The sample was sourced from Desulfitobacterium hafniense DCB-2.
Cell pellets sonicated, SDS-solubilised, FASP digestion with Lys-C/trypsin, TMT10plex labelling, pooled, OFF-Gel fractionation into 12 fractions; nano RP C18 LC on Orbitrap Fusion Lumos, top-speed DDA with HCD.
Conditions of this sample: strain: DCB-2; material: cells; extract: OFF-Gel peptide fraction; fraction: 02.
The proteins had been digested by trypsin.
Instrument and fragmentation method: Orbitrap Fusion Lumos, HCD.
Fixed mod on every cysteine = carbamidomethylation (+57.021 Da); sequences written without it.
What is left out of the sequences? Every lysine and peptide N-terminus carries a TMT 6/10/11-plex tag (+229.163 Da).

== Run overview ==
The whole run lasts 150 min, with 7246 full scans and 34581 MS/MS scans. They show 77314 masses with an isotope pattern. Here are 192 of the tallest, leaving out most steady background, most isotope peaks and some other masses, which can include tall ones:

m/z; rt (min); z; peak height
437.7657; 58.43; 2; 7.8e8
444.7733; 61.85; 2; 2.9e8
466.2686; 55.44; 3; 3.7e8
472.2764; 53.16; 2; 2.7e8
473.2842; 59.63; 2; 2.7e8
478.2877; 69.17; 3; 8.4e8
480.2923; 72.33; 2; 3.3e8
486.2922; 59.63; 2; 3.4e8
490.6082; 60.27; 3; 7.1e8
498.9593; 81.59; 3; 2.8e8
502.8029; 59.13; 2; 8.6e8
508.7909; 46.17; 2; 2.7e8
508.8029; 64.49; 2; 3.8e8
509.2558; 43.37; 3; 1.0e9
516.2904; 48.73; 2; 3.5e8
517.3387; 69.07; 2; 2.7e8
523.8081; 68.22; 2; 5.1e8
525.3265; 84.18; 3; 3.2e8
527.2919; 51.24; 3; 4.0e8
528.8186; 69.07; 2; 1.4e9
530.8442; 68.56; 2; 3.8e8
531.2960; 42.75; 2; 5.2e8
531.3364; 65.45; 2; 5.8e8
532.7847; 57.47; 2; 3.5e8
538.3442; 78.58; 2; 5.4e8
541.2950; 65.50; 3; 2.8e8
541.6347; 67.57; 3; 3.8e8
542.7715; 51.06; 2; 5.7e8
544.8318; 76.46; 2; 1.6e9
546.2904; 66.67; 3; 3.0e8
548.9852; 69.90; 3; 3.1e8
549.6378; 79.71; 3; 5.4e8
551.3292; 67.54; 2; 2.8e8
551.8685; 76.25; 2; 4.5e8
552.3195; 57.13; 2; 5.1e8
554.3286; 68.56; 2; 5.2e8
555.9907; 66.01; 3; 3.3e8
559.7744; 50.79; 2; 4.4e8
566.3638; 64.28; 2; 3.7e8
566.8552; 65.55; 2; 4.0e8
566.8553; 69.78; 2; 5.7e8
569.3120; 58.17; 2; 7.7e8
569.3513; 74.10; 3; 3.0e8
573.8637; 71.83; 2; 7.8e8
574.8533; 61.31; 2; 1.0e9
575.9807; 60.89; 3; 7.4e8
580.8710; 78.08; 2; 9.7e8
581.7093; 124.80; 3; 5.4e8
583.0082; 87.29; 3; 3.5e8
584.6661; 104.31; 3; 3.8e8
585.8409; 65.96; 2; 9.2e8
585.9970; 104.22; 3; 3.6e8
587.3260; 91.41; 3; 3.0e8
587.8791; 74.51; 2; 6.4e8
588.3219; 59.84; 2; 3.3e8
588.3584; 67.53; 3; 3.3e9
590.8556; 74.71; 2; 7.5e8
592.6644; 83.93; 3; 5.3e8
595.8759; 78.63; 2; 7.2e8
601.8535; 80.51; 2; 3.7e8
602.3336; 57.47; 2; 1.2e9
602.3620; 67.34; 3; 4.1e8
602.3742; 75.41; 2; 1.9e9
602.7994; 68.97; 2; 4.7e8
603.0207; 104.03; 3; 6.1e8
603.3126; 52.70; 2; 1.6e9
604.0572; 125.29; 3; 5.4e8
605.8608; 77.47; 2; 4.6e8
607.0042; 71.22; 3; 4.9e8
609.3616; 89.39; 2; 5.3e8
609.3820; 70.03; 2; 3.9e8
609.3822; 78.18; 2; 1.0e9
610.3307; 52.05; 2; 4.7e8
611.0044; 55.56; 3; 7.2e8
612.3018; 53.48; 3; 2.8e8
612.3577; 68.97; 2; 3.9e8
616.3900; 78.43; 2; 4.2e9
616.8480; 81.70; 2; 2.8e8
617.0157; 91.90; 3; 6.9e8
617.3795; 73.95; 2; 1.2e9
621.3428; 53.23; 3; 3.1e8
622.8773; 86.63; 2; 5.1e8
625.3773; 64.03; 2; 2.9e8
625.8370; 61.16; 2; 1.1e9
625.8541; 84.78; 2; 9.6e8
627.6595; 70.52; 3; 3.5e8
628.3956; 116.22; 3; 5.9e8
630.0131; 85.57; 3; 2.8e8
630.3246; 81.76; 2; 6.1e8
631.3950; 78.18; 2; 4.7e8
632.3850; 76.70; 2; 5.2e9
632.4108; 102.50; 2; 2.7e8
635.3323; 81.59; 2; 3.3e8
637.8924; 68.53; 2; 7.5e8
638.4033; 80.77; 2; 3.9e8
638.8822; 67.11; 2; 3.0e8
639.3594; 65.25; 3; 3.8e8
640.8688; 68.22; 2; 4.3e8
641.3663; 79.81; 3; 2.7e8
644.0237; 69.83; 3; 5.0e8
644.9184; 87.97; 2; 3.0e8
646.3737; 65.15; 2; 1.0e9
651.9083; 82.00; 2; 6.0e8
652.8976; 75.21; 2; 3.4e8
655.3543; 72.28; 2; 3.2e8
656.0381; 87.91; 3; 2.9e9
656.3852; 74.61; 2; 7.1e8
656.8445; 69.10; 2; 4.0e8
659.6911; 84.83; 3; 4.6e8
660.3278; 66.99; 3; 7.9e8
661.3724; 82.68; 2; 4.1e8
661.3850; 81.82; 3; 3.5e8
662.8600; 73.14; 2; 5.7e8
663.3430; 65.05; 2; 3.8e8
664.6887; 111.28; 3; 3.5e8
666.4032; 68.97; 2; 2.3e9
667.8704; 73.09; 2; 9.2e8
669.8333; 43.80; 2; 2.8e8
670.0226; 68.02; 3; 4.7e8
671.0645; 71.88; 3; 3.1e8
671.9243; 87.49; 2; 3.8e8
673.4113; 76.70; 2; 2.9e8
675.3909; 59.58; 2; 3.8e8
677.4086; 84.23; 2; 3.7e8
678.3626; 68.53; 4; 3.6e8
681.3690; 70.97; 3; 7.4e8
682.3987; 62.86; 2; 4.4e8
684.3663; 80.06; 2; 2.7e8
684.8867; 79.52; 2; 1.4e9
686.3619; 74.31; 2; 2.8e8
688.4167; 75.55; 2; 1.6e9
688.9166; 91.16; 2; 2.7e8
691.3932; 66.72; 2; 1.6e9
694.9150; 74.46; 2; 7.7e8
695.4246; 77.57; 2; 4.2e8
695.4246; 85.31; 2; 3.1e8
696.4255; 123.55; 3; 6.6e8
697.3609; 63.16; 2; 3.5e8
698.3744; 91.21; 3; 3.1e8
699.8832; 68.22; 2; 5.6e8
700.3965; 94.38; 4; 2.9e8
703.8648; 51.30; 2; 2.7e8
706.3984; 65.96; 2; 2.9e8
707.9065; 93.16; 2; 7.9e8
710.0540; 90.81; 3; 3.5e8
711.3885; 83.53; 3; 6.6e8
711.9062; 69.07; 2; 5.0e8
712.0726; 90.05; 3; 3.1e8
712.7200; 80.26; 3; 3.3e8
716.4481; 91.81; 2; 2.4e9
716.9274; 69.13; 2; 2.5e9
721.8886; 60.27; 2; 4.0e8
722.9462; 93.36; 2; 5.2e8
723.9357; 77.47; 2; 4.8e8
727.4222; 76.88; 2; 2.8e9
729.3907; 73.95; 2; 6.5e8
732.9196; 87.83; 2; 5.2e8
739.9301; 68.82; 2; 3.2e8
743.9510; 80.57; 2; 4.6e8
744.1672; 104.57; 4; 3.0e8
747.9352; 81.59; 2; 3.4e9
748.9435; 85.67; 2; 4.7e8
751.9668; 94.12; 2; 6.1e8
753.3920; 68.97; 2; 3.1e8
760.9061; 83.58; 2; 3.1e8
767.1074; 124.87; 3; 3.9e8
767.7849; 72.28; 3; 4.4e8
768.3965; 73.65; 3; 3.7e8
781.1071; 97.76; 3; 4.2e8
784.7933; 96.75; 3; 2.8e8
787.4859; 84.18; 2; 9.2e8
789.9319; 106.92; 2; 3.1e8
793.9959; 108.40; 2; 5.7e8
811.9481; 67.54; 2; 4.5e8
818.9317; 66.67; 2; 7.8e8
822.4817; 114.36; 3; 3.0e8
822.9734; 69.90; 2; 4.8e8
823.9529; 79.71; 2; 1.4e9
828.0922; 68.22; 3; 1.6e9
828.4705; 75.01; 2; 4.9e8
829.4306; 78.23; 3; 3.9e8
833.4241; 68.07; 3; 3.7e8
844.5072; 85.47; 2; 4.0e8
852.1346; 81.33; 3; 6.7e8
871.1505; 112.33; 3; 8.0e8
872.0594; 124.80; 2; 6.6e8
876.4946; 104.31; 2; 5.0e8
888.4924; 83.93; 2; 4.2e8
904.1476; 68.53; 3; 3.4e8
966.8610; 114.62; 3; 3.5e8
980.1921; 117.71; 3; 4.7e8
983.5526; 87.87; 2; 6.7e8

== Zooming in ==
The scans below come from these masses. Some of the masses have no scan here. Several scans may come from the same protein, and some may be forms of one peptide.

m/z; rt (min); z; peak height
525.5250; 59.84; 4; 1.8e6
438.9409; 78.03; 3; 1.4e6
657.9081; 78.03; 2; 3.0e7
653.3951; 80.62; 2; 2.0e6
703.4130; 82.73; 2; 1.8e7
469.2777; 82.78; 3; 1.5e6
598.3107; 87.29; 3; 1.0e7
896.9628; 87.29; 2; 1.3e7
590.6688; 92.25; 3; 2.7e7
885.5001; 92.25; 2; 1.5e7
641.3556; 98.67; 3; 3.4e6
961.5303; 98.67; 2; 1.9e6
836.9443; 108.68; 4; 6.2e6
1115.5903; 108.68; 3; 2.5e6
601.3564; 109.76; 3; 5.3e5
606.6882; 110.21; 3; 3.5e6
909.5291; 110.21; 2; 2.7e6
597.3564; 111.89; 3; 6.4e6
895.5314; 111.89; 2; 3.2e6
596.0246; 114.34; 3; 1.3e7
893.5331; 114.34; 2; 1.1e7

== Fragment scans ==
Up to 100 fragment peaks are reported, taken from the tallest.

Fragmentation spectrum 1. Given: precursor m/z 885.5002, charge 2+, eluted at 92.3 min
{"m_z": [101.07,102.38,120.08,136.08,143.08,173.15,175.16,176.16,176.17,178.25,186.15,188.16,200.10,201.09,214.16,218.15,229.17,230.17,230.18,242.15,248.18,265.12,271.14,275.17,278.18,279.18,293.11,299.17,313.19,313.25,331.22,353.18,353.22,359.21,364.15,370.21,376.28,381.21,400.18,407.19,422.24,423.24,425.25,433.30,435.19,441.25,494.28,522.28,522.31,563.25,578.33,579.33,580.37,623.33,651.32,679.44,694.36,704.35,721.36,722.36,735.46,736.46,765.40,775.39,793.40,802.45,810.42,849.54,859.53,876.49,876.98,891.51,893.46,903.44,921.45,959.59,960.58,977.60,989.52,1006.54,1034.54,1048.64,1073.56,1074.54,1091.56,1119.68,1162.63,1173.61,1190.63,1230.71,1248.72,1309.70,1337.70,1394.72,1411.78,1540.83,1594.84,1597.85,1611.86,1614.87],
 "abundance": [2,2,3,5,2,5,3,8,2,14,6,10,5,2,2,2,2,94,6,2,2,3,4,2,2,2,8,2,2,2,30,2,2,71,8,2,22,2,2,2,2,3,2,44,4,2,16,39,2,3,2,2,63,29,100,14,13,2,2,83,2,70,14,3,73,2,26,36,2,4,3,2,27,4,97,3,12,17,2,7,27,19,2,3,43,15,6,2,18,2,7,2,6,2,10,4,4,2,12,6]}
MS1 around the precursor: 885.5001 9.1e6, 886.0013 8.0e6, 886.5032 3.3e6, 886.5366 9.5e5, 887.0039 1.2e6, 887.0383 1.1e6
Call: EYEAAQIGVFGK
ID confidence: very high, 99%
Protein: Isoleucine--tRNA ligase (ileS, B8FT35)
Fragment assignments:
- y1, 376.28
- y2, 433.30
- y3, 580.37
- y4, 679.44
- y5, 736.46
- y6, 849.54
- y7, 977.60
- y8, 1048.64
- y9, 1119.68
- y10, 1248.72
- y11, 1411.78
- b1, 359.21
- b2, 522.28
- b3, 651.32
- b4, 722.36
- b5, 793.40
- b6, 921.45
- b7, 1034.54
- b8, 1091.56
- b9, 1190.63
- b10, 1337.70
- b11, 1394.72
- y7-NH3, 960.58
- y10-H2O, 1230.71
- b4-H2O, 704.35
- b5-H2O, 775.39
- b6-H2O, 903.44
- b8-H2O, 1073.56
- b8-NH3, 1074.54
- b9-NH3, 1173.61
- a1, 331.22
- a2, 494.28
- a3, 623.33
- a4, 694.36
- a5, 765.40
- a6, 893.46
- a7, 1006.54
- a9, 1162.63
- a10, 1309.70
- precursor-H2O^2, 876.49
- precursor-NH3^2, 876.98
- int AA, 143.08
- int AQ, 200.10
- int EA, 201.09
- int QI-CO, 214.16
- int QI, 242.15
- int YE-CO, 265.12
- int AAQ, 271.14
- int YE, 293.11
- int QIG, 299.17
- int AQI, 313.19
- int YEA, 364.15
- int AQIG, 370.21
- int EAAQ, 400.18
- int YEAA, 435.19
- Q immonium, 101.07
- F immonium, 120.08
- Y immonium, 136.08
- cleaved tag, 230.17

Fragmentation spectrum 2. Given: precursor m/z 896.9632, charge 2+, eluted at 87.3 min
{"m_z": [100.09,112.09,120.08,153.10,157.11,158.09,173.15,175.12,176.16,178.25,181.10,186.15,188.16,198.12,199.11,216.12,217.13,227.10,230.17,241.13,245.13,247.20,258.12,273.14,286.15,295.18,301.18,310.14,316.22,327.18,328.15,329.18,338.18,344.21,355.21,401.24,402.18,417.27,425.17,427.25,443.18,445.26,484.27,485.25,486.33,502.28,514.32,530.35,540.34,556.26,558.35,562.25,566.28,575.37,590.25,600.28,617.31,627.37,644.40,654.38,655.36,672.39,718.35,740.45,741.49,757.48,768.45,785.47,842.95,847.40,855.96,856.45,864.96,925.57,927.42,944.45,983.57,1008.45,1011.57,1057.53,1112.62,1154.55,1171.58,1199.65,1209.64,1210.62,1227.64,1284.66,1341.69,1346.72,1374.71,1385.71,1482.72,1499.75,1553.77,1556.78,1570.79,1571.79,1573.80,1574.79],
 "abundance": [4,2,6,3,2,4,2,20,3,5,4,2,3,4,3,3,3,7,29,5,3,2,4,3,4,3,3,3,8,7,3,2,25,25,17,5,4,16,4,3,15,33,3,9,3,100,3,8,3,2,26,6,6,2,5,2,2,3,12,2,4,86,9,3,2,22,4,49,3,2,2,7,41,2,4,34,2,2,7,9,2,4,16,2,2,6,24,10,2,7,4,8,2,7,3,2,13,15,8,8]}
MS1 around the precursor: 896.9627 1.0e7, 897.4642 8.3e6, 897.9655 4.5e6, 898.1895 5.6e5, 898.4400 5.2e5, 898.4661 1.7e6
Call: NTLNLPETDFPM[+15.9949]R
ID confidence: very high, 99%
Protein: Isoleucine--tRNA ligase (ileS, B8FT35)
Fragment assignments:
- y1, 175.12
- y4, 566.28
- y8, 1008.45
- b1, 344.21
- b2, 445.26
- b3, 558.35
- b4, 672.39
- b5, 785.47
- b7, 1011.57
- b8, 1112.62
- b9, 1227.64
- b10, 1374.71
- y1-H2O, 157.11
- y1-NH3, 158.09
- y3-CH4SO, 355.21
- y3-NH3, 402.18
- y4-CH4SO, 502.28
- y5-CH4SO, 617.31
- y6-CH4SO, 718.35
- y7-CH4SO, 847.40
- y8-CH4SO, 944.45
- y9-CH4SO, 1057.53
- y10-CH4SO, 1171.58
- y11-CH4SO, 1284.66
- y12-CH4SO, 1385.71
- b2-H2O, 427.25
- b3-H2O, 540.34
- b4-H2O, 654.38
- b4-NH3, 655.36
- b5-NH3, 768.45
- b9-H2O, 1209.64
- b9-NH3, 1210.62
- a1, 316.22
- a2, 417.27
- a3, 530.35
- a4, 644.40
- a5, 757.48
- a7, 983.57
- a9, 1199.65
- a10, 1346.72
- precursor-CH4SO^2, 864.96
- int PET-H2O, 310.14
- int PET, 328.15
- int TLN, 329.18
- int PETD, 443.18
- int PETDF, 590.25
- R-NH3 immonium, 112.09
- F immonium, 120.08
- cleaved tag, 230.17

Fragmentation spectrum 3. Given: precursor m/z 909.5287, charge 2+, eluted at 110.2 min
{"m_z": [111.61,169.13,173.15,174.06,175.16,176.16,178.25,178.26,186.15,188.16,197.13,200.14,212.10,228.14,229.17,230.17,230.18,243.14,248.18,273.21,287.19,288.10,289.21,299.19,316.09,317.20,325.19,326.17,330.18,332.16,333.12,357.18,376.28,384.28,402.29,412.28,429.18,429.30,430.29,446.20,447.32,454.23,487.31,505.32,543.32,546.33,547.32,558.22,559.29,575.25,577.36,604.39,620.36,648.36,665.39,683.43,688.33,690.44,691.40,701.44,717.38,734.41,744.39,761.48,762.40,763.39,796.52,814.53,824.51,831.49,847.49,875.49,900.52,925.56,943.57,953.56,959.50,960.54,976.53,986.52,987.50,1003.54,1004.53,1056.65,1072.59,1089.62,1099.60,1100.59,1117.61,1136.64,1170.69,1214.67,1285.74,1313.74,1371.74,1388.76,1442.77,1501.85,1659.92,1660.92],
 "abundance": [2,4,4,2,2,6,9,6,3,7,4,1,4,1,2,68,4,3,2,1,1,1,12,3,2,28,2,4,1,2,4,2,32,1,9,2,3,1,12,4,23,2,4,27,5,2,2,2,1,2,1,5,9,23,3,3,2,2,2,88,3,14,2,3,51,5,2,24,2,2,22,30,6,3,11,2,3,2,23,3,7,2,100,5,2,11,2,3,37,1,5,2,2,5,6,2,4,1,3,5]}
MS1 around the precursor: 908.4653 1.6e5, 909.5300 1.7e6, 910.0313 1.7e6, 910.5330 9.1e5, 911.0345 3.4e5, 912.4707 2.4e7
Call: SLW[+31.9898]NLELPVEK
ID confidence: high, 90%
Protein: Isoleucine--tRNA ligase (ileS, B8FT35)
Fragment assignments:
- y1, 376.28
- y2, 505.32
- y3, 604.39
- y4, 701.44
- y5, 814.53
- y6, 943.57
- y7, 1056.65
- y8, 1170.69
- y9, 1388.76
- y10, 1501.85
- b1, 317.20
- b2, 430.29
- b3, 648.36
- b4, 762.40
- b5, 875.49
- b6, 1004.53
- b7, 1117.61
- b8, 1214.67
- b9, 1313.74
- b10, 1442.77
- y2-H2O, 487.31
- y4-H2O, 683.43
- y5-H2O, 796.52
- y6-H2O, 925.56
- y9-NH3, 1371.74
- b2-H2O, 412.28
- b4-H2O, 744.39
- b6-H2O, 986.52
- b6-NH3, 987.50
- b7-H2O, 1099.60
- b7-NH3, 1100.59
- a1, 289.21
- a2, 402.29
- a3, 620.36
- a4, 734.41
- a5, 847.49
- a6, 976.53
- a7, 1089.62
- a9, 1285.74
- precursor-H2O^2, 900.52
- int PV-CO, 169.13
- int PV, 197.13
- int NL-CO, 200.14
- int NL, 228.14
- int LE, 243.14
- int PVE, 326.17
- int LW[+31.9898], 332.16
- int W[+31.9898]N, 333.12
- int NLE, 357.18
- int LW[+31.9898]N, 446.20
- int LW[+31.9898]NL, 559.29
- int W[+31.9898]NLE, 575.25
- cleaved tag, 230.17

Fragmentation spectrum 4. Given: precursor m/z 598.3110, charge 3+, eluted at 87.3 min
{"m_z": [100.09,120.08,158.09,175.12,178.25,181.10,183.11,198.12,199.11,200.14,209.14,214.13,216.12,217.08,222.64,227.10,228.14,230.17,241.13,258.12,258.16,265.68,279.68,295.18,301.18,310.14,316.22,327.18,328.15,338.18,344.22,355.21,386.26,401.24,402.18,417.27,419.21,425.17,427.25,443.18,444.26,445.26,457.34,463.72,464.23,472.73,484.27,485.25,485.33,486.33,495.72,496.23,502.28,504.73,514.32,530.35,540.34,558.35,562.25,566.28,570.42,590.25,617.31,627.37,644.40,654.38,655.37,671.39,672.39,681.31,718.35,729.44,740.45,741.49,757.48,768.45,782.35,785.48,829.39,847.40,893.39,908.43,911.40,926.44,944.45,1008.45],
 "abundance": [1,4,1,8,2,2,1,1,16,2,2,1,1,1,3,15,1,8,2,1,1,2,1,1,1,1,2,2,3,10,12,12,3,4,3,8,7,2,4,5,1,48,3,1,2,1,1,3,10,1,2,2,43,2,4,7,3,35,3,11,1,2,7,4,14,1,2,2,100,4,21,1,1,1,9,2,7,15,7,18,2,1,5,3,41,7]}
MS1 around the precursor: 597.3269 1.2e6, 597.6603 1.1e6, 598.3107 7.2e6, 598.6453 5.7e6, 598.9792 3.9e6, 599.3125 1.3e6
The same neutral mass as scan 2, in a different charge state and at about the same time. Shared peaks include scan 2's b1, b2, b3, b4, b5, y1, y4 and y8.
Call: NTLNLPETDFPM[+15.9949]R
ID confidence: very high, 99%
Protein: Isoleucine--tRNA ligase (ileS, B8FT35)
Fragment assignments:
- y1, 175.12
- y3, 419.21
- y4, 566.28
- y5, 681.31
- y6, 782.35
- y7, 911.40
- y8, 1008.45
- y8^2, 504.73
- b1, 344.22
- b2, 445.26
- b3, 558.35
- b4, 672.39
- b5, 785.48
- y1-NH3, 158.09
- y2-CH4SO, 258.16
- y3-CH4SO, 355.21
- y3-NH3, 402.18
- y4-CH4SO, 502.28
- y5-CH4SO, 617.31
- y6-CH4SO, 718.35
- y7-CH4SO, 847.40
- y7-H2O, 893.39
- y8-CH4SO, 944.45
- y8-CH4SO^2, 472.73
- y8-H2O^2, 495.72
- b2-H2O, 427.25
- b3-H2O, 540.34
- b4-H2O, 654.38
- b4-NH3, 655.37
- b5-NH3, 768.45
- a1, 316.22
- a2, 417.27
- a3, 530.35
- a4, 644.40
- a5, 757.48
- int PE-CO, 199.11
- int LN-CO, 200.14
- int TD, 217.08
- int PE, 227.10
- int LN, 228.14
- int PET-H2O, 310.14
- int PET, 328.15
- int PETD, 443.18
- int PETDF, 590.25
- F immonium, 120.08
- cleaved tag, 230.17
- y8-H2O^2 13C, 496.23

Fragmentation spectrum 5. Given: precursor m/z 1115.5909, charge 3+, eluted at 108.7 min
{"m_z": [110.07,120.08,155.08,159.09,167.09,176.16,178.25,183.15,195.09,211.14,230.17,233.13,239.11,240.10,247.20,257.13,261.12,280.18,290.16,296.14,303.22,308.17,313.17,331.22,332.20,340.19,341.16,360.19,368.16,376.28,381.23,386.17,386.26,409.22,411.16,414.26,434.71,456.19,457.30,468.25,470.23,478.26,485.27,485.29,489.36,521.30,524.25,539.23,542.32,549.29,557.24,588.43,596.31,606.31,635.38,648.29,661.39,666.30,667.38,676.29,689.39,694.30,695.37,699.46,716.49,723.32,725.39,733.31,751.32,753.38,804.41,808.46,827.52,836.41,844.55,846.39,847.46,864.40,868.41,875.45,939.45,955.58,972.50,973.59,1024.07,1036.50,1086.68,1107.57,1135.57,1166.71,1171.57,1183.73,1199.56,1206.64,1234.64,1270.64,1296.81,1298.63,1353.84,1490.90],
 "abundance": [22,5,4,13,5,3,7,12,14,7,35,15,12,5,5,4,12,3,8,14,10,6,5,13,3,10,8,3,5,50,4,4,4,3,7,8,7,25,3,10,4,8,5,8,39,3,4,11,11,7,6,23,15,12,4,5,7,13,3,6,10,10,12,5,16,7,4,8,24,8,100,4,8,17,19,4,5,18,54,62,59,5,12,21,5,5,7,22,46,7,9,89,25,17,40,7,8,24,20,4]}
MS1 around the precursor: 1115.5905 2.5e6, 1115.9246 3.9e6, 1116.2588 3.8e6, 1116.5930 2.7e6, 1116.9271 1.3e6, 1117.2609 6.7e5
Call: TM[+15.9949]AGFDAPYVPGWDTHGLPIEQQVIK
ID confidence: very high, 99%
Protein: Isoleucine--tRNA ligase (ileS, B8FT35)
Fragment assignments:
- y1, 376.28
- y2, 489.36
- y3, 588.43
- y4, 716.49
- y5, 844.55
- y6, 973.59
- y7, 1086.68
- y8, 1183.73
- y9, 1296.81
- y10, 1353.84
- y11, 1490.90
- y16^2, 1024.07
- b1, 331.22
- b2, 478.26
- b3, 549.29
- b4, 606.31
- b5, 753.38
- b6, 868.41
- b7, 939.45
- b8, 1036.50
- b9, 1199.56
- b10, 1298.63
- y4-NH3, 699.46
- y5-NH3, 827.52
- y6-H2O, 955.58
- y8-NH3, 1166.71
- b2-CH4SO, 414.26
- b3-CH4SO, 485.29
- b4-CH4SO, 542.32
- b5-CH4SO, 689.39
- b6-CH4SO, 804.41
- b7-CH4SO, 875.45
- b8-CH4SO, 972.50
- b9-CH4SO, 1135.57
- b10-CH4SO, 1234.64
- a1, 303.22
- a3, 521.30
- a5, 725.39
- a9, 1171.57
- a10, 1270.64
- int PG, 155.08
- int HG-CO, 167.09
- int LP-CO, 183.15
- int HG, 195.09
- int LP, 211.14
- int PY-CO, 233.13
- int TH, 239.11
- int QQ, 257.13
- int PY, 261.12
- int THG, 296.14
- int HGL, 308.17
- int PIE, 340.19
- int PGW, 341.16
- int PYV, 360.19
- int EQQ-H2O, 368.16
- int EQQ, 386.17
- int THGL, 409.22
- int DTHG, 411.16
- int PGWD, 456.19
- int PIEQ, 468.25
- int PGWDT, 557.24
- int PIEQQ, 596.31
- int PGWDTH, 694.30
- int PIEQQV, 695.37
- H immonium, 110.07
- F immonium, 120.08
- W immonium, 159.09
- cleaved tag, 230.17

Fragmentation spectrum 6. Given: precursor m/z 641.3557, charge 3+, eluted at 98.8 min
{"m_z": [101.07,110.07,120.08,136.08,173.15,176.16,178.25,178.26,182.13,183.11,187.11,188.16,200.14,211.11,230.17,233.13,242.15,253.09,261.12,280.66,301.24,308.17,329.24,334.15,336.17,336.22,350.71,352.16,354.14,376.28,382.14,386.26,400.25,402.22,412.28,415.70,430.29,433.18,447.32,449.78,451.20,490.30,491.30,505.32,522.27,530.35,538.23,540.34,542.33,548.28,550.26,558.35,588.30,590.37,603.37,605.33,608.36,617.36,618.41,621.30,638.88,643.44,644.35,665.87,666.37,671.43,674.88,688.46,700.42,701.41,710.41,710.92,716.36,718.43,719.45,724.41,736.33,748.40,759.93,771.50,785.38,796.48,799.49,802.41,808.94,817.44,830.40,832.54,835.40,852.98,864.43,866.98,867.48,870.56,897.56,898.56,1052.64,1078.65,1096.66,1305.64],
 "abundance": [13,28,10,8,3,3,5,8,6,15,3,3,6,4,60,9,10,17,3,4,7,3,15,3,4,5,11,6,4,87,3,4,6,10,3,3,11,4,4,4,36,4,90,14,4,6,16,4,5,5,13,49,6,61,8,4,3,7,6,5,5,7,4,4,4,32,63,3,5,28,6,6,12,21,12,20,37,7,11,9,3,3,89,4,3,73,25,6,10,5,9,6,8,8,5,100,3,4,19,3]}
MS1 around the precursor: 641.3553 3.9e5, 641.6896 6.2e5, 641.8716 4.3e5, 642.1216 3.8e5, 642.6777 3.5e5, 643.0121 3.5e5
Call: GDWQNPYLTLEK
ID confidence: high, 90%
Protein: Isoleucine--tRNA ligase (ileS, B8FT35)
Fragment assignments:
- y1, 376.28
- y2, 505.32
- y3, 618.41
- y4, 719.45
- y5, 832.54
- b2, 402.22
- b3, 588.30
- b4, 716.36
- b5, 830.40
- a5, 802.41
- Q immonium, 101.07
- Y immonium, 136.08
- cleaved tag, 230.17

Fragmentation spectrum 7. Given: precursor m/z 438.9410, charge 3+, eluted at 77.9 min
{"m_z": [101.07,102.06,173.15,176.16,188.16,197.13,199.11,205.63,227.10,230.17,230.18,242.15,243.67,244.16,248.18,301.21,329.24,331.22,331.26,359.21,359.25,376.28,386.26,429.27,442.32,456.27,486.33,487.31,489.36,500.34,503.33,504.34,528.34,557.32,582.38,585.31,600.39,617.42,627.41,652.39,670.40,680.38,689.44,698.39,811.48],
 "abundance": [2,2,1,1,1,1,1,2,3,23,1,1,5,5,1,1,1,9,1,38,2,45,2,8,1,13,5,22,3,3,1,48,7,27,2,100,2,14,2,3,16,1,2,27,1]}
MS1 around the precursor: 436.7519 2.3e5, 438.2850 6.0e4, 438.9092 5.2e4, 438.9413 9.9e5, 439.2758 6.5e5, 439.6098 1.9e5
Call: EPEILQK
ID confidence: very high, 99%
Protein: Isoleucine--tRNA ligase (ileS, B8FT35)
Fragment assignments:
- y1, 376.28
- y2, 504.34
- y3, 617.42
- b1, 359.21
- b2, 456.27
- b3, 585.31
- b4, 698.39
- b5, 811.48
- y1-NH3, 359.25
- y2-H2O, 486.33
- y2-NH3, 487.31
- y2-NH3^2, 244.16
- y3-NH3, 600.39
- b4-H2O, 680.38
- a1, 331.22
- a3, 557.32
- a4, 670.40
- int PE-CO, 199.11
- int PE, 227.10
- int LQ, 242.15
- Q immonium, 101.07
- E immonium, 102.06
- cleaved tag, 230.17

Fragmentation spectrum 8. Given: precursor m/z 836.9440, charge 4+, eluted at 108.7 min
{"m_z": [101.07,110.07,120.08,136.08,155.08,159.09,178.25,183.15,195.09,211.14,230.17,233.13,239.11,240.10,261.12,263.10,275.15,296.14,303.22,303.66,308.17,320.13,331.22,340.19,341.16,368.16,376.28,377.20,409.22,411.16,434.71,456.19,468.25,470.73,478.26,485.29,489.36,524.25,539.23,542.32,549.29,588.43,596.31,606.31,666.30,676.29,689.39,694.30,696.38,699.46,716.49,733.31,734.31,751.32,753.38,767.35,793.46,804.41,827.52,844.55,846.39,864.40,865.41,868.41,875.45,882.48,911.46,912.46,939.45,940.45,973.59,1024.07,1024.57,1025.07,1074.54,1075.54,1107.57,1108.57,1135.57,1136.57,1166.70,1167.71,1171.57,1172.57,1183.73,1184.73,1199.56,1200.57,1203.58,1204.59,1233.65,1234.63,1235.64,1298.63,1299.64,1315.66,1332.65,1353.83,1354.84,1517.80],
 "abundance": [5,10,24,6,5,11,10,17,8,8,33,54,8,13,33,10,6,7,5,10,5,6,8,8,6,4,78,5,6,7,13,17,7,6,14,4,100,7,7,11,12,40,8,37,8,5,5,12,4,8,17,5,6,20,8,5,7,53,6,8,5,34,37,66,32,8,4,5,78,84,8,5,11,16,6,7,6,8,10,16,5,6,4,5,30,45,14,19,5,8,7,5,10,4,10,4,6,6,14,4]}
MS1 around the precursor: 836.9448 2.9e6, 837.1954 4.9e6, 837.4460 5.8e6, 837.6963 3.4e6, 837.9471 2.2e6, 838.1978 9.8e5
Same neutral mass as scan 5, in a different charge state and at about the same time. The peaks in common include scan 5's y2, y3, y4, y5, y6, y8, y10 and y16^2.
Call: TM[+15.9949]AGFDAPYVPGWDTHGLPIEQQVIK
ID confidence: very high, 99%
Protein: Isoleucine--tRNA ligase (ileS, B8FT35)
Fragment assignments:
- y1, 376.28
- y2, 489.36
- y3, 588.43
- y4, 716.49
- y5, 844.55
- y6, 973.59
- y8, 1183.73
- y10, 1353.83
- y16^2, 1024.07
- b1, 331.22
- b2, 478.26
- b3, 549.29
- b4, 606.31
- b5, 753.38
- b6, 868.41
- b7, 939.45
- b9, 1199.56
- b10, 1298.63
- y4-NH3, 699.46
- y5-NH3, 827.52
- y8-NH3, 1166.70
- b3-CH4SO, 485.29
- b4-CH4SO, 542.32
- b5-CH4SO, 689.39
- b6-CH4SO, 804.41
- b7-CH4SO, 875.45
- b9-CH4SO, 1135.57
- b10-CH4SO, 1234.63
- a1, 303.22
- a7, 911.46
- a9, 1171.57
- int THG, 296.14
- int HGL, 308.17
- int GFD, 320.13
- int PIE, 340.19
- int PGW, 341.16
- int THGL, 409.22
- int DTHG, 411.16
- int PGWD, 456.19
- int PIEQ, 468.25
- int PIEQQ, 596.31
- int PGWDTH, 694.30
- Q immonium, 101.07
- H immonium, 110.07
- F immonium, 120.08
- Y immonium, 136.08
- W immonium, 159.09
- cleaved tag, 230.17
- b7 13C, 940.45
- y16^2 13C, 1024.57
- y16^2 13C2, 1025.07
- y8-NH3 13C, 1167.71
- a9 13C, 1172.57
- b9 13C, 1200.57

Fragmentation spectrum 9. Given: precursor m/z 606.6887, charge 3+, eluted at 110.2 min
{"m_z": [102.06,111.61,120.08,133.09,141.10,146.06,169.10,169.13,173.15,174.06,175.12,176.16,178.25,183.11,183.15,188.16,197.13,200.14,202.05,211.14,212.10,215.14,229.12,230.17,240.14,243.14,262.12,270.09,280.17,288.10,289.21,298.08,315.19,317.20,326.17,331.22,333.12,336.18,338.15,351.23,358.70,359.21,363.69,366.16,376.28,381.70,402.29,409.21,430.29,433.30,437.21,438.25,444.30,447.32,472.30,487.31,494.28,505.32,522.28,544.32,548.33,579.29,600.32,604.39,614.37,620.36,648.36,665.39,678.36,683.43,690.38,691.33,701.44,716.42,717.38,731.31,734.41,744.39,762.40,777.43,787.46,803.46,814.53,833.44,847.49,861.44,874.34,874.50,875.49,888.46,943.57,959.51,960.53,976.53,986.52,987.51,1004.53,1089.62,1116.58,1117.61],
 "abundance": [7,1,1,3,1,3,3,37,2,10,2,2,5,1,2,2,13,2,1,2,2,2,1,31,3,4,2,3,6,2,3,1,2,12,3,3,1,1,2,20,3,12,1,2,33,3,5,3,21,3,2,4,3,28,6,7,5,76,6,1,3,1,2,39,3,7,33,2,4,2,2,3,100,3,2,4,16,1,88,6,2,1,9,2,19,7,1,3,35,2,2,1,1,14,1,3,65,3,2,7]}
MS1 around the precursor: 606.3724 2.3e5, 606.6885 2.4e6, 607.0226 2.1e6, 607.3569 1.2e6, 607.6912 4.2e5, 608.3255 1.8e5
The same neutral mass as scan 3, at another charge and at about the same time. The peaks in common include scan 3's b6, b7, y1, y2, y3, y4, y5 and y6.
Call: SLW[+31.9898]NLELPVEK
ID confidence: high, 90%
Protein: Isoleucine--tRNA ligase (ileS, B8FT35)
Fragment assignments:
- y1, 376.28
- y2, 505.32
- y3, 604.39
- y4, 701.44
- y4^2, 351.23
- y5, 814.53
- y6, 943.57
- b1, 317.20
- b2, 430.29
- b3, 648.36
- b4, 762.40
- b5, 875.49
- b6, 1004.53
- b7, 1117.61
- y2-H2O, 487.31
- y4-H2O, 683.43
- b4-H2O, 744.39
- b6-H2O, 986.52
- b6-NH3, 987.51
- a1, 289.21
- a2, 402.29
- a3, 620.36
- a4, 734.41
- a5, 847.49
- a6, 976.53
- a7, 1089.62
- int PV-CO, 169.13
- int LP-CO, 183.15
- int PV, 197.13
- int LP, 211.14
- int LE-CO, 215.14
- int VE, 229.12
- int LE, 243.14
- int PVE, 326.17
- int W[+31.9898]N, 333.12
- E immonium, 102.06
- cleaved tag, 230.17

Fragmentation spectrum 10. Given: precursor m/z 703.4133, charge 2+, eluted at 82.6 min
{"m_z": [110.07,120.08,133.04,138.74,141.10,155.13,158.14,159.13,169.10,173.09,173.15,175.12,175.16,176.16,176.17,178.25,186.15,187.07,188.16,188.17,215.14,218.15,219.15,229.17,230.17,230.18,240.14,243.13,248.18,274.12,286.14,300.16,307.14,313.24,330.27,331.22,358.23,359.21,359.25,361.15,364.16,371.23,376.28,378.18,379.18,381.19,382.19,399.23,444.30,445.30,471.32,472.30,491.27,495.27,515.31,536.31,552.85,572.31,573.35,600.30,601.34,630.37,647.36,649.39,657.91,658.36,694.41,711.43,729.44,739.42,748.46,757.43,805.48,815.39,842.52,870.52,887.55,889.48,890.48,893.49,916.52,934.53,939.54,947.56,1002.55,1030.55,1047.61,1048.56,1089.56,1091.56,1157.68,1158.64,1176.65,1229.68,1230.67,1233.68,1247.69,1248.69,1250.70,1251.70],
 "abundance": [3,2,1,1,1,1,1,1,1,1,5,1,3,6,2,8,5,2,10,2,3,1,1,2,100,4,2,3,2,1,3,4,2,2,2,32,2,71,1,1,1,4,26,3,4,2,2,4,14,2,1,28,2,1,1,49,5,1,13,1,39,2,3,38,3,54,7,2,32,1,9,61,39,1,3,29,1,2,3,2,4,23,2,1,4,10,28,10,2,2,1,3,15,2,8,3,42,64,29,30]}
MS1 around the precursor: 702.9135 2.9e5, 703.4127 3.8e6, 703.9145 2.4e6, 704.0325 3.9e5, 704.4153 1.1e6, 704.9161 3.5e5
Call: ELEGVICK
ID confidence: very high, 99%
Protein: Isoleucine--tRNA ligase (ileS, B8FT35)
Fragment assignments:
- y1, 376.28
- y2, 536.31
- y3, 649.39
- y4, 748.46
- y5, 805.48
- y6, 934.53
- y7, 1047.61
- b1, 359.21
- b2, 472.30
- b3, 601.34
- b4, 658.36
- b5, 757.43
- b6, 870.52
- b7, 1030.55
- y1-NH3, 359.25
- y6-H2O, 916.52
- y7-H2O^2, 515.31
- b5-H2O, 739.42
- a1, 331.22
- a2, 444.30
- a3, 573.35
- a4, 630.37
- a5, 729.44
- a6, 842.52
- a7, 1002.55
- precursor-H2O^2, 694.41
- int EG, 187.07
- int LE-CO, 215.14
- int LE, 243.13
- int IC, 274.12
- int EGV, 286.14
- int LEG, 300.16
- int LEGV, 399.23
- C(cam) immonium, 133.04
- cleaved tag, 230.17

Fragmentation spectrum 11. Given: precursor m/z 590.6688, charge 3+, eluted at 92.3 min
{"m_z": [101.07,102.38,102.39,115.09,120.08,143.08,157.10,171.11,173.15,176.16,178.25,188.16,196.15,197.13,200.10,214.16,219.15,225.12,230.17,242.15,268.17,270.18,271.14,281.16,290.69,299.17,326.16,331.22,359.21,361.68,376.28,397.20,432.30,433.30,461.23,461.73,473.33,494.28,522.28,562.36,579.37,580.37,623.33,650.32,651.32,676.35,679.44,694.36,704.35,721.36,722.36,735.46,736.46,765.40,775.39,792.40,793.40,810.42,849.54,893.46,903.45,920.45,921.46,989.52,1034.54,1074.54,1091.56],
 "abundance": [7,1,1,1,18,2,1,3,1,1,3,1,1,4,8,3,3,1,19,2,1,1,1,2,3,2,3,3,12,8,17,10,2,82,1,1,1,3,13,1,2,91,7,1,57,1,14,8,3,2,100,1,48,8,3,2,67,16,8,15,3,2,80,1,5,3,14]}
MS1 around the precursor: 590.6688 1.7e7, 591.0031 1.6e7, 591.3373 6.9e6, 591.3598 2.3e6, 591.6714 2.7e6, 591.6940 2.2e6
The same neutral mass as scan 1, at another charge and at about the same time. Recurring here: that scan's b7, b8, y1, y2, y3, y4, y5 and y6.
Call: EYEAAQIGVFGK
ID confidence: very high, 99%
Protein: Isoleucine--tRNA ligase (ileS, B8FT35)
Fragment assignments:
- y1, 376.28
- y2, 433.30
- y3, 580.37
- y3^2, 290.69
- y4, 679.44
- y5, 736.46
- y6, 849.54
- b1, 359.21
- b2, 522.28
- b3, 651.32
- b4, 722.36
- b5, 793.40
- b6, 921.46
- b7, 1034.54
- b8, 1091.56
- y3-H2O, 562.36
- b4-H2O, 704.35
- b5-H2O, 775.39
- b6-H2O, 903.45
- b8-NH3, 1074.54
- a1, 331.22
- a2, 494.28
- a3, 623.33
- a4, 694.36
- a5, 765.40
- a6, 893.46
- int AA-CO, 115.09
- int AA, 143.08
- int GV, 157.10
- int IG, 171.11
- int AQ, 200.10
- int QI-CO, 214.16
- int QI, 242.15
- int IGV, 270.18
- int AAQ, 271.14
- int QIG, 299.17
- Q immonium, 101.07
- F immonium, 120.08
- cleaved tag, 230.17

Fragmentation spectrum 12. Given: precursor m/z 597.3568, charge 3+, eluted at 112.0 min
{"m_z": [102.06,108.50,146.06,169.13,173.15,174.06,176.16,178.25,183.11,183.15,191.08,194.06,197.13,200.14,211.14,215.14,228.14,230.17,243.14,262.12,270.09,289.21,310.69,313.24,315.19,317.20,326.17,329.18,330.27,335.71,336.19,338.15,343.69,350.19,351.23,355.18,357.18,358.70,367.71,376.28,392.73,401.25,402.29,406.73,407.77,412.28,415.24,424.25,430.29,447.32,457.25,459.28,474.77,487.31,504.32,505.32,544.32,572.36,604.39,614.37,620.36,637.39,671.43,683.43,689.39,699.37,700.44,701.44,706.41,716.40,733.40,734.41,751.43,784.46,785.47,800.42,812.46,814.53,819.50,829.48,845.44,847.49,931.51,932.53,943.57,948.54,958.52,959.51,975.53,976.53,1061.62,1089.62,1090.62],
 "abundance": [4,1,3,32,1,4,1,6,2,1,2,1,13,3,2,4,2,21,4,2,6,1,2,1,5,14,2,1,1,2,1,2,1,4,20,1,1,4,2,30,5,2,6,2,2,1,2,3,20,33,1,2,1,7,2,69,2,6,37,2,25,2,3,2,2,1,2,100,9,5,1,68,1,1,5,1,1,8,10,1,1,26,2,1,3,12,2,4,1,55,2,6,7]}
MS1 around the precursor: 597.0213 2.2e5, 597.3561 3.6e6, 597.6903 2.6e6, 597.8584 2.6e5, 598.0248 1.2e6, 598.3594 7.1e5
Compared with scan 3, this peptide measures about 27.99 Da lighter. Shared peaks include that scan's b1, b2, y1, y2, y3, y4, y5 and y6. Moved by the same mass: that scan's b3 to 620.36, b4 to 734.41, b5 to 847.49, b6 to 976.53, b7 to 1089.62.
Call: SLW[+3.9949]NLELPVEK
ID confidence: high, 90%
Protein: Isoleucine--tRNA ligase (ileS, B8FT35)
Fragment assignments:
- y1, 376.28
- y2, 505.32
- y3, 604.39
- y4, 701.44
- y4^2, 351.23
- y5, 814.53
- y5^2, 407.77
- y6, 943.57
- b1, 317.20
- b2, 430.29
- b3, 620.36
- b4, 734.41
- b5, 847.49
- b6, 976.53
- b7, 1089.62
- y2-H2O, 487.31
- y4-H2O, 683.43
- b2-H2O, 412.28
- b4-H2O, 716.40
- b5-H2O, 829.48
- b6-H2O, 958.52
- b6-NH3, 959.51
- a1, 289.21
- a2, 402.29
- a4, 706.41
- a5, 819.50
- a6, 948.54
- a7, 1061.62
- int PV-CO, 169.13
- int LP-CO, 183.15
- int PV, 197.13
- int NL-CO, 200.14
- int LP, 211.14
- int LE-CO, 215.14
- int NL, 228.14
- int LE, 243.14
- int PVE, 326.17
- int NLE, 357.18
- E immonium, 102.06
- cleaved tag, 230.17
- b7 13C, 1090.62

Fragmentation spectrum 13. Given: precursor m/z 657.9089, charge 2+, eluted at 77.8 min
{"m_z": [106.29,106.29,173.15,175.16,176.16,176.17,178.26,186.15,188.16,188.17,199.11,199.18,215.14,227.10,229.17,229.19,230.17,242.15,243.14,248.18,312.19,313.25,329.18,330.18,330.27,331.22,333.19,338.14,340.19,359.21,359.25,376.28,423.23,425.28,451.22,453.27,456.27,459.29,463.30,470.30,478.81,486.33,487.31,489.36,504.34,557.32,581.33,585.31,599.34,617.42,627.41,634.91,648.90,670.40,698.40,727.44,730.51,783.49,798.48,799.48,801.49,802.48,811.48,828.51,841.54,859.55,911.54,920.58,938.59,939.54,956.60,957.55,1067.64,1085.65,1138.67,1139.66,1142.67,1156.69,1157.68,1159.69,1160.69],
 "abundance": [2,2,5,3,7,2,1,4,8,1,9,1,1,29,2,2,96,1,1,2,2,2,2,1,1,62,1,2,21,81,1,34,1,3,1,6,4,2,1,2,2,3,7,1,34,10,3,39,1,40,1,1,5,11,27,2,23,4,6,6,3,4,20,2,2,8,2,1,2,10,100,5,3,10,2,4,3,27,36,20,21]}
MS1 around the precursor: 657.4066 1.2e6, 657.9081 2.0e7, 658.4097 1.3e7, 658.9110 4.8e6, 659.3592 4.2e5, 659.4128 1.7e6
The same neutral mass as scan 7, at another charge and at about the same time. The peaks in common include that scan's b1, b2, b3, b4, b5, y1, y2 and y3.
Call: EPEILQK
ID confidence: very high, 99%
Protein: Isoleucine--tRNA ligase (ileS, B8FT35)
Fragment assignments:
- y1, 376.28
- y2, 504.34
- y3, 617.42
- y4, 730.51
- y5, 859.55
- y6, 956.60
- y6^2, 478.81
- b1, 359.21
- b2, 456.27
- b3, 585.31
- b4, 698.40
- b5, 811.48
- b6, 939.54
- y1-NH3, 359.25
- y2-H2O, 486.33
- y2-NH3, 487.31
- y5-H2O, 841.54
- y6-H2O, 938.59
- a1, 331.22
- a3, 557.32
- a4, 670.40
- a5, 783.49
- a6, 911.54
- precursor-H2O^2, 648.90
- int PE-CO, 199.11
- int EI-CO, 215.14
- int PE, 227.10
- int LQ, 242.15
- int EI, 243.14
- int PEI, 340.19
- int PEIL, 453.27
- int PEILQ, 581.33
- cleaved tag, 230.17

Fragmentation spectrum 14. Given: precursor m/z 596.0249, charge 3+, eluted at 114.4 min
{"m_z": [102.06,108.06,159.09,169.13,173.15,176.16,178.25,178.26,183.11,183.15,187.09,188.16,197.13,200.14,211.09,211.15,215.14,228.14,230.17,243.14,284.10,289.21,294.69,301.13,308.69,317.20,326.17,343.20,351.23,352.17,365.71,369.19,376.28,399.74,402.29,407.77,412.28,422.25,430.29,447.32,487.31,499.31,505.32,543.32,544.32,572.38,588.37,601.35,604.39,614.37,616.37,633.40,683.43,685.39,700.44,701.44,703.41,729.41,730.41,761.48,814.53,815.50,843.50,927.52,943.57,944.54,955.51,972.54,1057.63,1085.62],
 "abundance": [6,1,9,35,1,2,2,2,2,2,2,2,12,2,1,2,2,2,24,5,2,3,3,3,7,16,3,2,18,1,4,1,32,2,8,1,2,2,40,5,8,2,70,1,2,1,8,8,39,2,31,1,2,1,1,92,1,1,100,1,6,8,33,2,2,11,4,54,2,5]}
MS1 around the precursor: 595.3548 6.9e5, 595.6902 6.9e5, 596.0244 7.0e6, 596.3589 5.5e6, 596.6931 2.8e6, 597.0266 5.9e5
Relative to scan 12, the neutral mass is about 4.00 Da lighter. Recurring here: that scan's y1, y2, y3, y4, y4^2, y5, y5^2 and y6. Shifted by that mass: that scan's b3 to 616.37, b4 to 730.41, b5 to 843.50, b6 to 972.54, b7 to 1085.62.
Call: SLWNLELPVEK
ID confidence: very high, 99%
Protein: Isoleucine--tRNA ligase (ileS, B8FT35)
Fragment assignments:
- y1, 376.28
- y2, 505.32
- y3, 604.39
- y4, 701.44
- y4^2, 351.23
- y5, 814.53
- y5^2, 407.77
- y6, 943.57
- b1, 317.20
- b2, 430.29
- b3, 616.37
- b4, 730.41
- b5, 843.50
- b6, 972.54
- b7, 1085.62
- y2-H2O, 487.31
- y4-H2O, 683.43
- b2-H2O, 412.28
- b6-NH3, 955.51
- a1, 289.21
- a2, 402.29
- a3, 588.37
- a5, 815.50
- a6, 944.54
- a7, 1057.63
- int PV-CO, 169.13
- int LP-CO, 183.15
- int PV, 197.13
- int NL-CO, 200.14
- int LP, 211.15
- int LE-CO, 215.14
- int NL, 228.14
- int LE, 243.14
- int WN, 301.13
- int PVE, 326.17
- E immonium, 102.06
- W immonium, 159.09
- cleaved tag, 230.17

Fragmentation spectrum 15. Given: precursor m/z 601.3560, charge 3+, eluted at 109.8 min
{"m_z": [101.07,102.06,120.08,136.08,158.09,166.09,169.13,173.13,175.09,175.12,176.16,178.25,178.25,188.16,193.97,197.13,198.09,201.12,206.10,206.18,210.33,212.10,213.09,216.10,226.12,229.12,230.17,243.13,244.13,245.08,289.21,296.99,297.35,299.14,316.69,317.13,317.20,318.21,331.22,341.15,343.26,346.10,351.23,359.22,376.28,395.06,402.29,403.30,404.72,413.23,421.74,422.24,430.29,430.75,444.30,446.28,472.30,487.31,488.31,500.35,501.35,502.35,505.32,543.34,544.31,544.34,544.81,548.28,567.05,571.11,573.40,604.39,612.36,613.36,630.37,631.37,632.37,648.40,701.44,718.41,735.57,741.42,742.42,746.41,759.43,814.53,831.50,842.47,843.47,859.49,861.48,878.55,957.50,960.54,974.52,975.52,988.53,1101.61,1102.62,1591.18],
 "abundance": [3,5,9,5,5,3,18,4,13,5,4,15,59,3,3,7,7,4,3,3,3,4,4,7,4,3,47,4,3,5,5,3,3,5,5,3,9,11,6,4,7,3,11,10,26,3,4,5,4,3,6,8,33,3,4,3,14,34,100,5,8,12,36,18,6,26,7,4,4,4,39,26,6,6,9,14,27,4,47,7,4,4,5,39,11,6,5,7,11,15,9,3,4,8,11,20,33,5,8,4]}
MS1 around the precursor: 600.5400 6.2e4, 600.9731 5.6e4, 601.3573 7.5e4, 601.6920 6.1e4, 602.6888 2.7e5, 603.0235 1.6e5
Compared with scan 14, the neutral mass is about 15.99 Da heavier. The peaks in common include scan 14's b1, b2, y1, y2, y3, y4, y4^2 and y5. Moved by the same mass: scan 14's b3 to 632.37, b4 to 746.41, b5 to 859.49, b6 to 988.53, b7 to 1101.61.
Call: SLW[+15.9949]NLELPVEK
ID confidence: moderate, 75%
Protein: Isoleucine--tRNA ligase (ileS, B8FT35), if the peptide is right
Fragment assignments:
- y1, 376.28
- y2, 505.32
- y3, 604.39
- y4, 701.44
- y4^2, 351.23
- y5, 814.53
- b1, 317.20
- b2, 430.29
- b3, 632.37
- b4, 746.41
- b5, 859.49
- b6, 988.53
- b7, 1101.61
- y2-H2O, 487.31
- b5-NH3, 842.47
- a1, 289.21
- a2, 402.29
- a4, 718.41
- a5, 831.50
- a6, 960.54
- E immonium, 102.06
- cleaved tag, 230.17

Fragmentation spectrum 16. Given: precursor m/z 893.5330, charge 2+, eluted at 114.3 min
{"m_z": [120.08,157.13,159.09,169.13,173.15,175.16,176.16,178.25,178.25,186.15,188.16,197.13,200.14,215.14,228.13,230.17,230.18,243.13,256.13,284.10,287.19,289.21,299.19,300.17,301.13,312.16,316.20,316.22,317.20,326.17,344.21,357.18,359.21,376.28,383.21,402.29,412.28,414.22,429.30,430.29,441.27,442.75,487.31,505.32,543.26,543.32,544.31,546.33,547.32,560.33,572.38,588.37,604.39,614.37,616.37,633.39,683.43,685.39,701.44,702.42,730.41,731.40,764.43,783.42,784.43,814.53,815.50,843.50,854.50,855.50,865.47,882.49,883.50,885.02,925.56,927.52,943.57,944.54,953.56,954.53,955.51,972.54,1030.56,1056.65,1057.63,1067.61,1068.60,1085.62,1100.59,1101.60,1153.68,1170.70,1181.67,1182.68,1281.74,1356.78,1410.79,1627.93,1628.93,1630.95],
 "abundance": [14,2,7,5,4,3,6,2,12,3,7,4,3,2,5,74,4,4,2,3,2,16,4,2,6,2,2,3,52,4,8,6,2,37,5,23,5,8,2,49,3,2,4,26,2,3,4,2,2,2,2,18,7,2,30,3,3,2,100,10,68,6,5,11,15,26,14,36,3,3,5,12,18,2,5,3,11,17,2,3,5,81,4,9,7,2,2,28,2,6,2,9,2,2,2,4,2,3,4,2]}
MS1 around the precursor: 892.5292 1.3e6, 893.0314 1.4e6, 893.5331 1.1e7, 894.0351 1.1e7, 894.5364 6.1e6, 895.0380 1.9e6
Same neutral mass as scan 14, in a different charge state and at about the same time. Shared peaks include scan 14's b6, b7, y1, y2, y3, y4, y5 and y6.
Call: SLWNLELPVEK
ID confidence: very high, 99%
Protein: Isoleucine--tRNA ligase (ileS, B8FT35)
Fragment assignments:
- y1, 376.28
- y2, 505.32
- y3, 604.39
- y4, 701.44
- y5, 814.53
- y6, 943.57
- y7, 1056.65
- y8, 1170.70
- y9, 1356.78
- b1, 317.20
- b2, 430.29
- b3, 616.37
- b4, 730.41
- b5, 843.50
- b6, 972.54
- b7, 1085.62
- b8, 1182.68
- b9, 1281.74
- b10, 1410.79
- y2-H2O, 487.31
- y4-H2O, 683.43
- y6-H2O, 925.56
- y8-NH3, 1153.68
- b2-H2O, 412.28
- b6-H2O, 954.53
- b6-NH3, 955.51
- b7-H2O, 1067.61
- b7-NH3, 1068.60
- a1, 289.21
- a2, 402.29
- a3, 588.37
- a4, 702.42
- a5, 815.50
- a6, 944.54
- a7, 1057.63
- precursor-NH3^2, 885.02
- int PV-CO, 169.13
- int PV, 197.13
- int NL-CO, 200.14
- int LE-CO, 215.14
- int NL, 228.13
- int LE, 243.13
- int LW, 300.17
- int WN, 301.13
- int PVE, 326.17
- int NLE, 357.18
- int LWN, 414.22
- int WNLE, 543.26
- W immonium, 159.09
- cleaved tag, 230.17

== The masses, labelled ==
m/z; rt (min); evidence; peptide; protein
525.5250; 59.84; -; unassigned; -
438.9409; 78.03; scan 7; EPEILQK; ileS
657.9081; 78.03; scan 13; EPEILQK; ileS
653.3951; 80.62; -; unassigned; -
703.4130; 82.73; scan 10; ELEGVICK; ileS
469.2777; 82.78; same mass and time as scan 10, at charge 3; ELEGVICK; ileS
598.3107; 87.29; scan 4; NTLNLPETDFPM[+15.9949]R; ileS
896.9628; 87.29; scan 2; NTLNLPETDFPM[+15.9949]R; ileS
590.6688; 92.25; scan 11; EYEAAQIGVFGK; ileS
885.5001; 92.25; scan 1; EYEAAQIGVFGK; ileS
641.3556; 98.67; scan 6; GDWQNPYLTLEK; ileS
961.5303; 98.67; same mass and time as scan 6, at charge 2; GDWQNPYLTLEK; ileS
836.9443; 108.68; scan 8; TM[+15.9949]AGFDAPYVPGWDTHGLPIEQQVIK; ileS
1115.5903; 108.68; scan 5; TM[+15.9949]AGFDAPYVPGWDTHGLPIEQQVIK; ileS
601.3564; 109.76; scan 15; SLW[+15.9949]NLELPVEK (uncertain); ileS, if the peptide is right
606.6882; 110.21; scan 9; SLW[+31.9898]NLELPVEK; ileS
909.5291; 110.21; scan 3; SLW[+31.9898]NLELPVEK; ileS
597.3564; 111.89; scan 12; SLW[+3.9949]NLELPVEK; ileS
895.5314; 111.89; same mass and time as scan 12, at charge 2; SLW[+3.9949]NLELPVEK; ileS
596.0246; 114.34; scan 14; SLWNLELPVEK; ileS
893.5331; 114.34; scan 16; SLWNLELPVEK; ileS

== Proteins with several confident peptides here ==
- Scans 1, 2, 3, 4, 5, 6, 7, 8, 9, 10, 11, 12, 13, 14 and 16: 7 peptides of Isoleucine--tRNA ligase (ileS, B8FT35). These scans cover residues 5-17, 24-30, 82-107, 147-170, 275-285 and 291-298 of its 922 residues. Scan 15 may belong here too.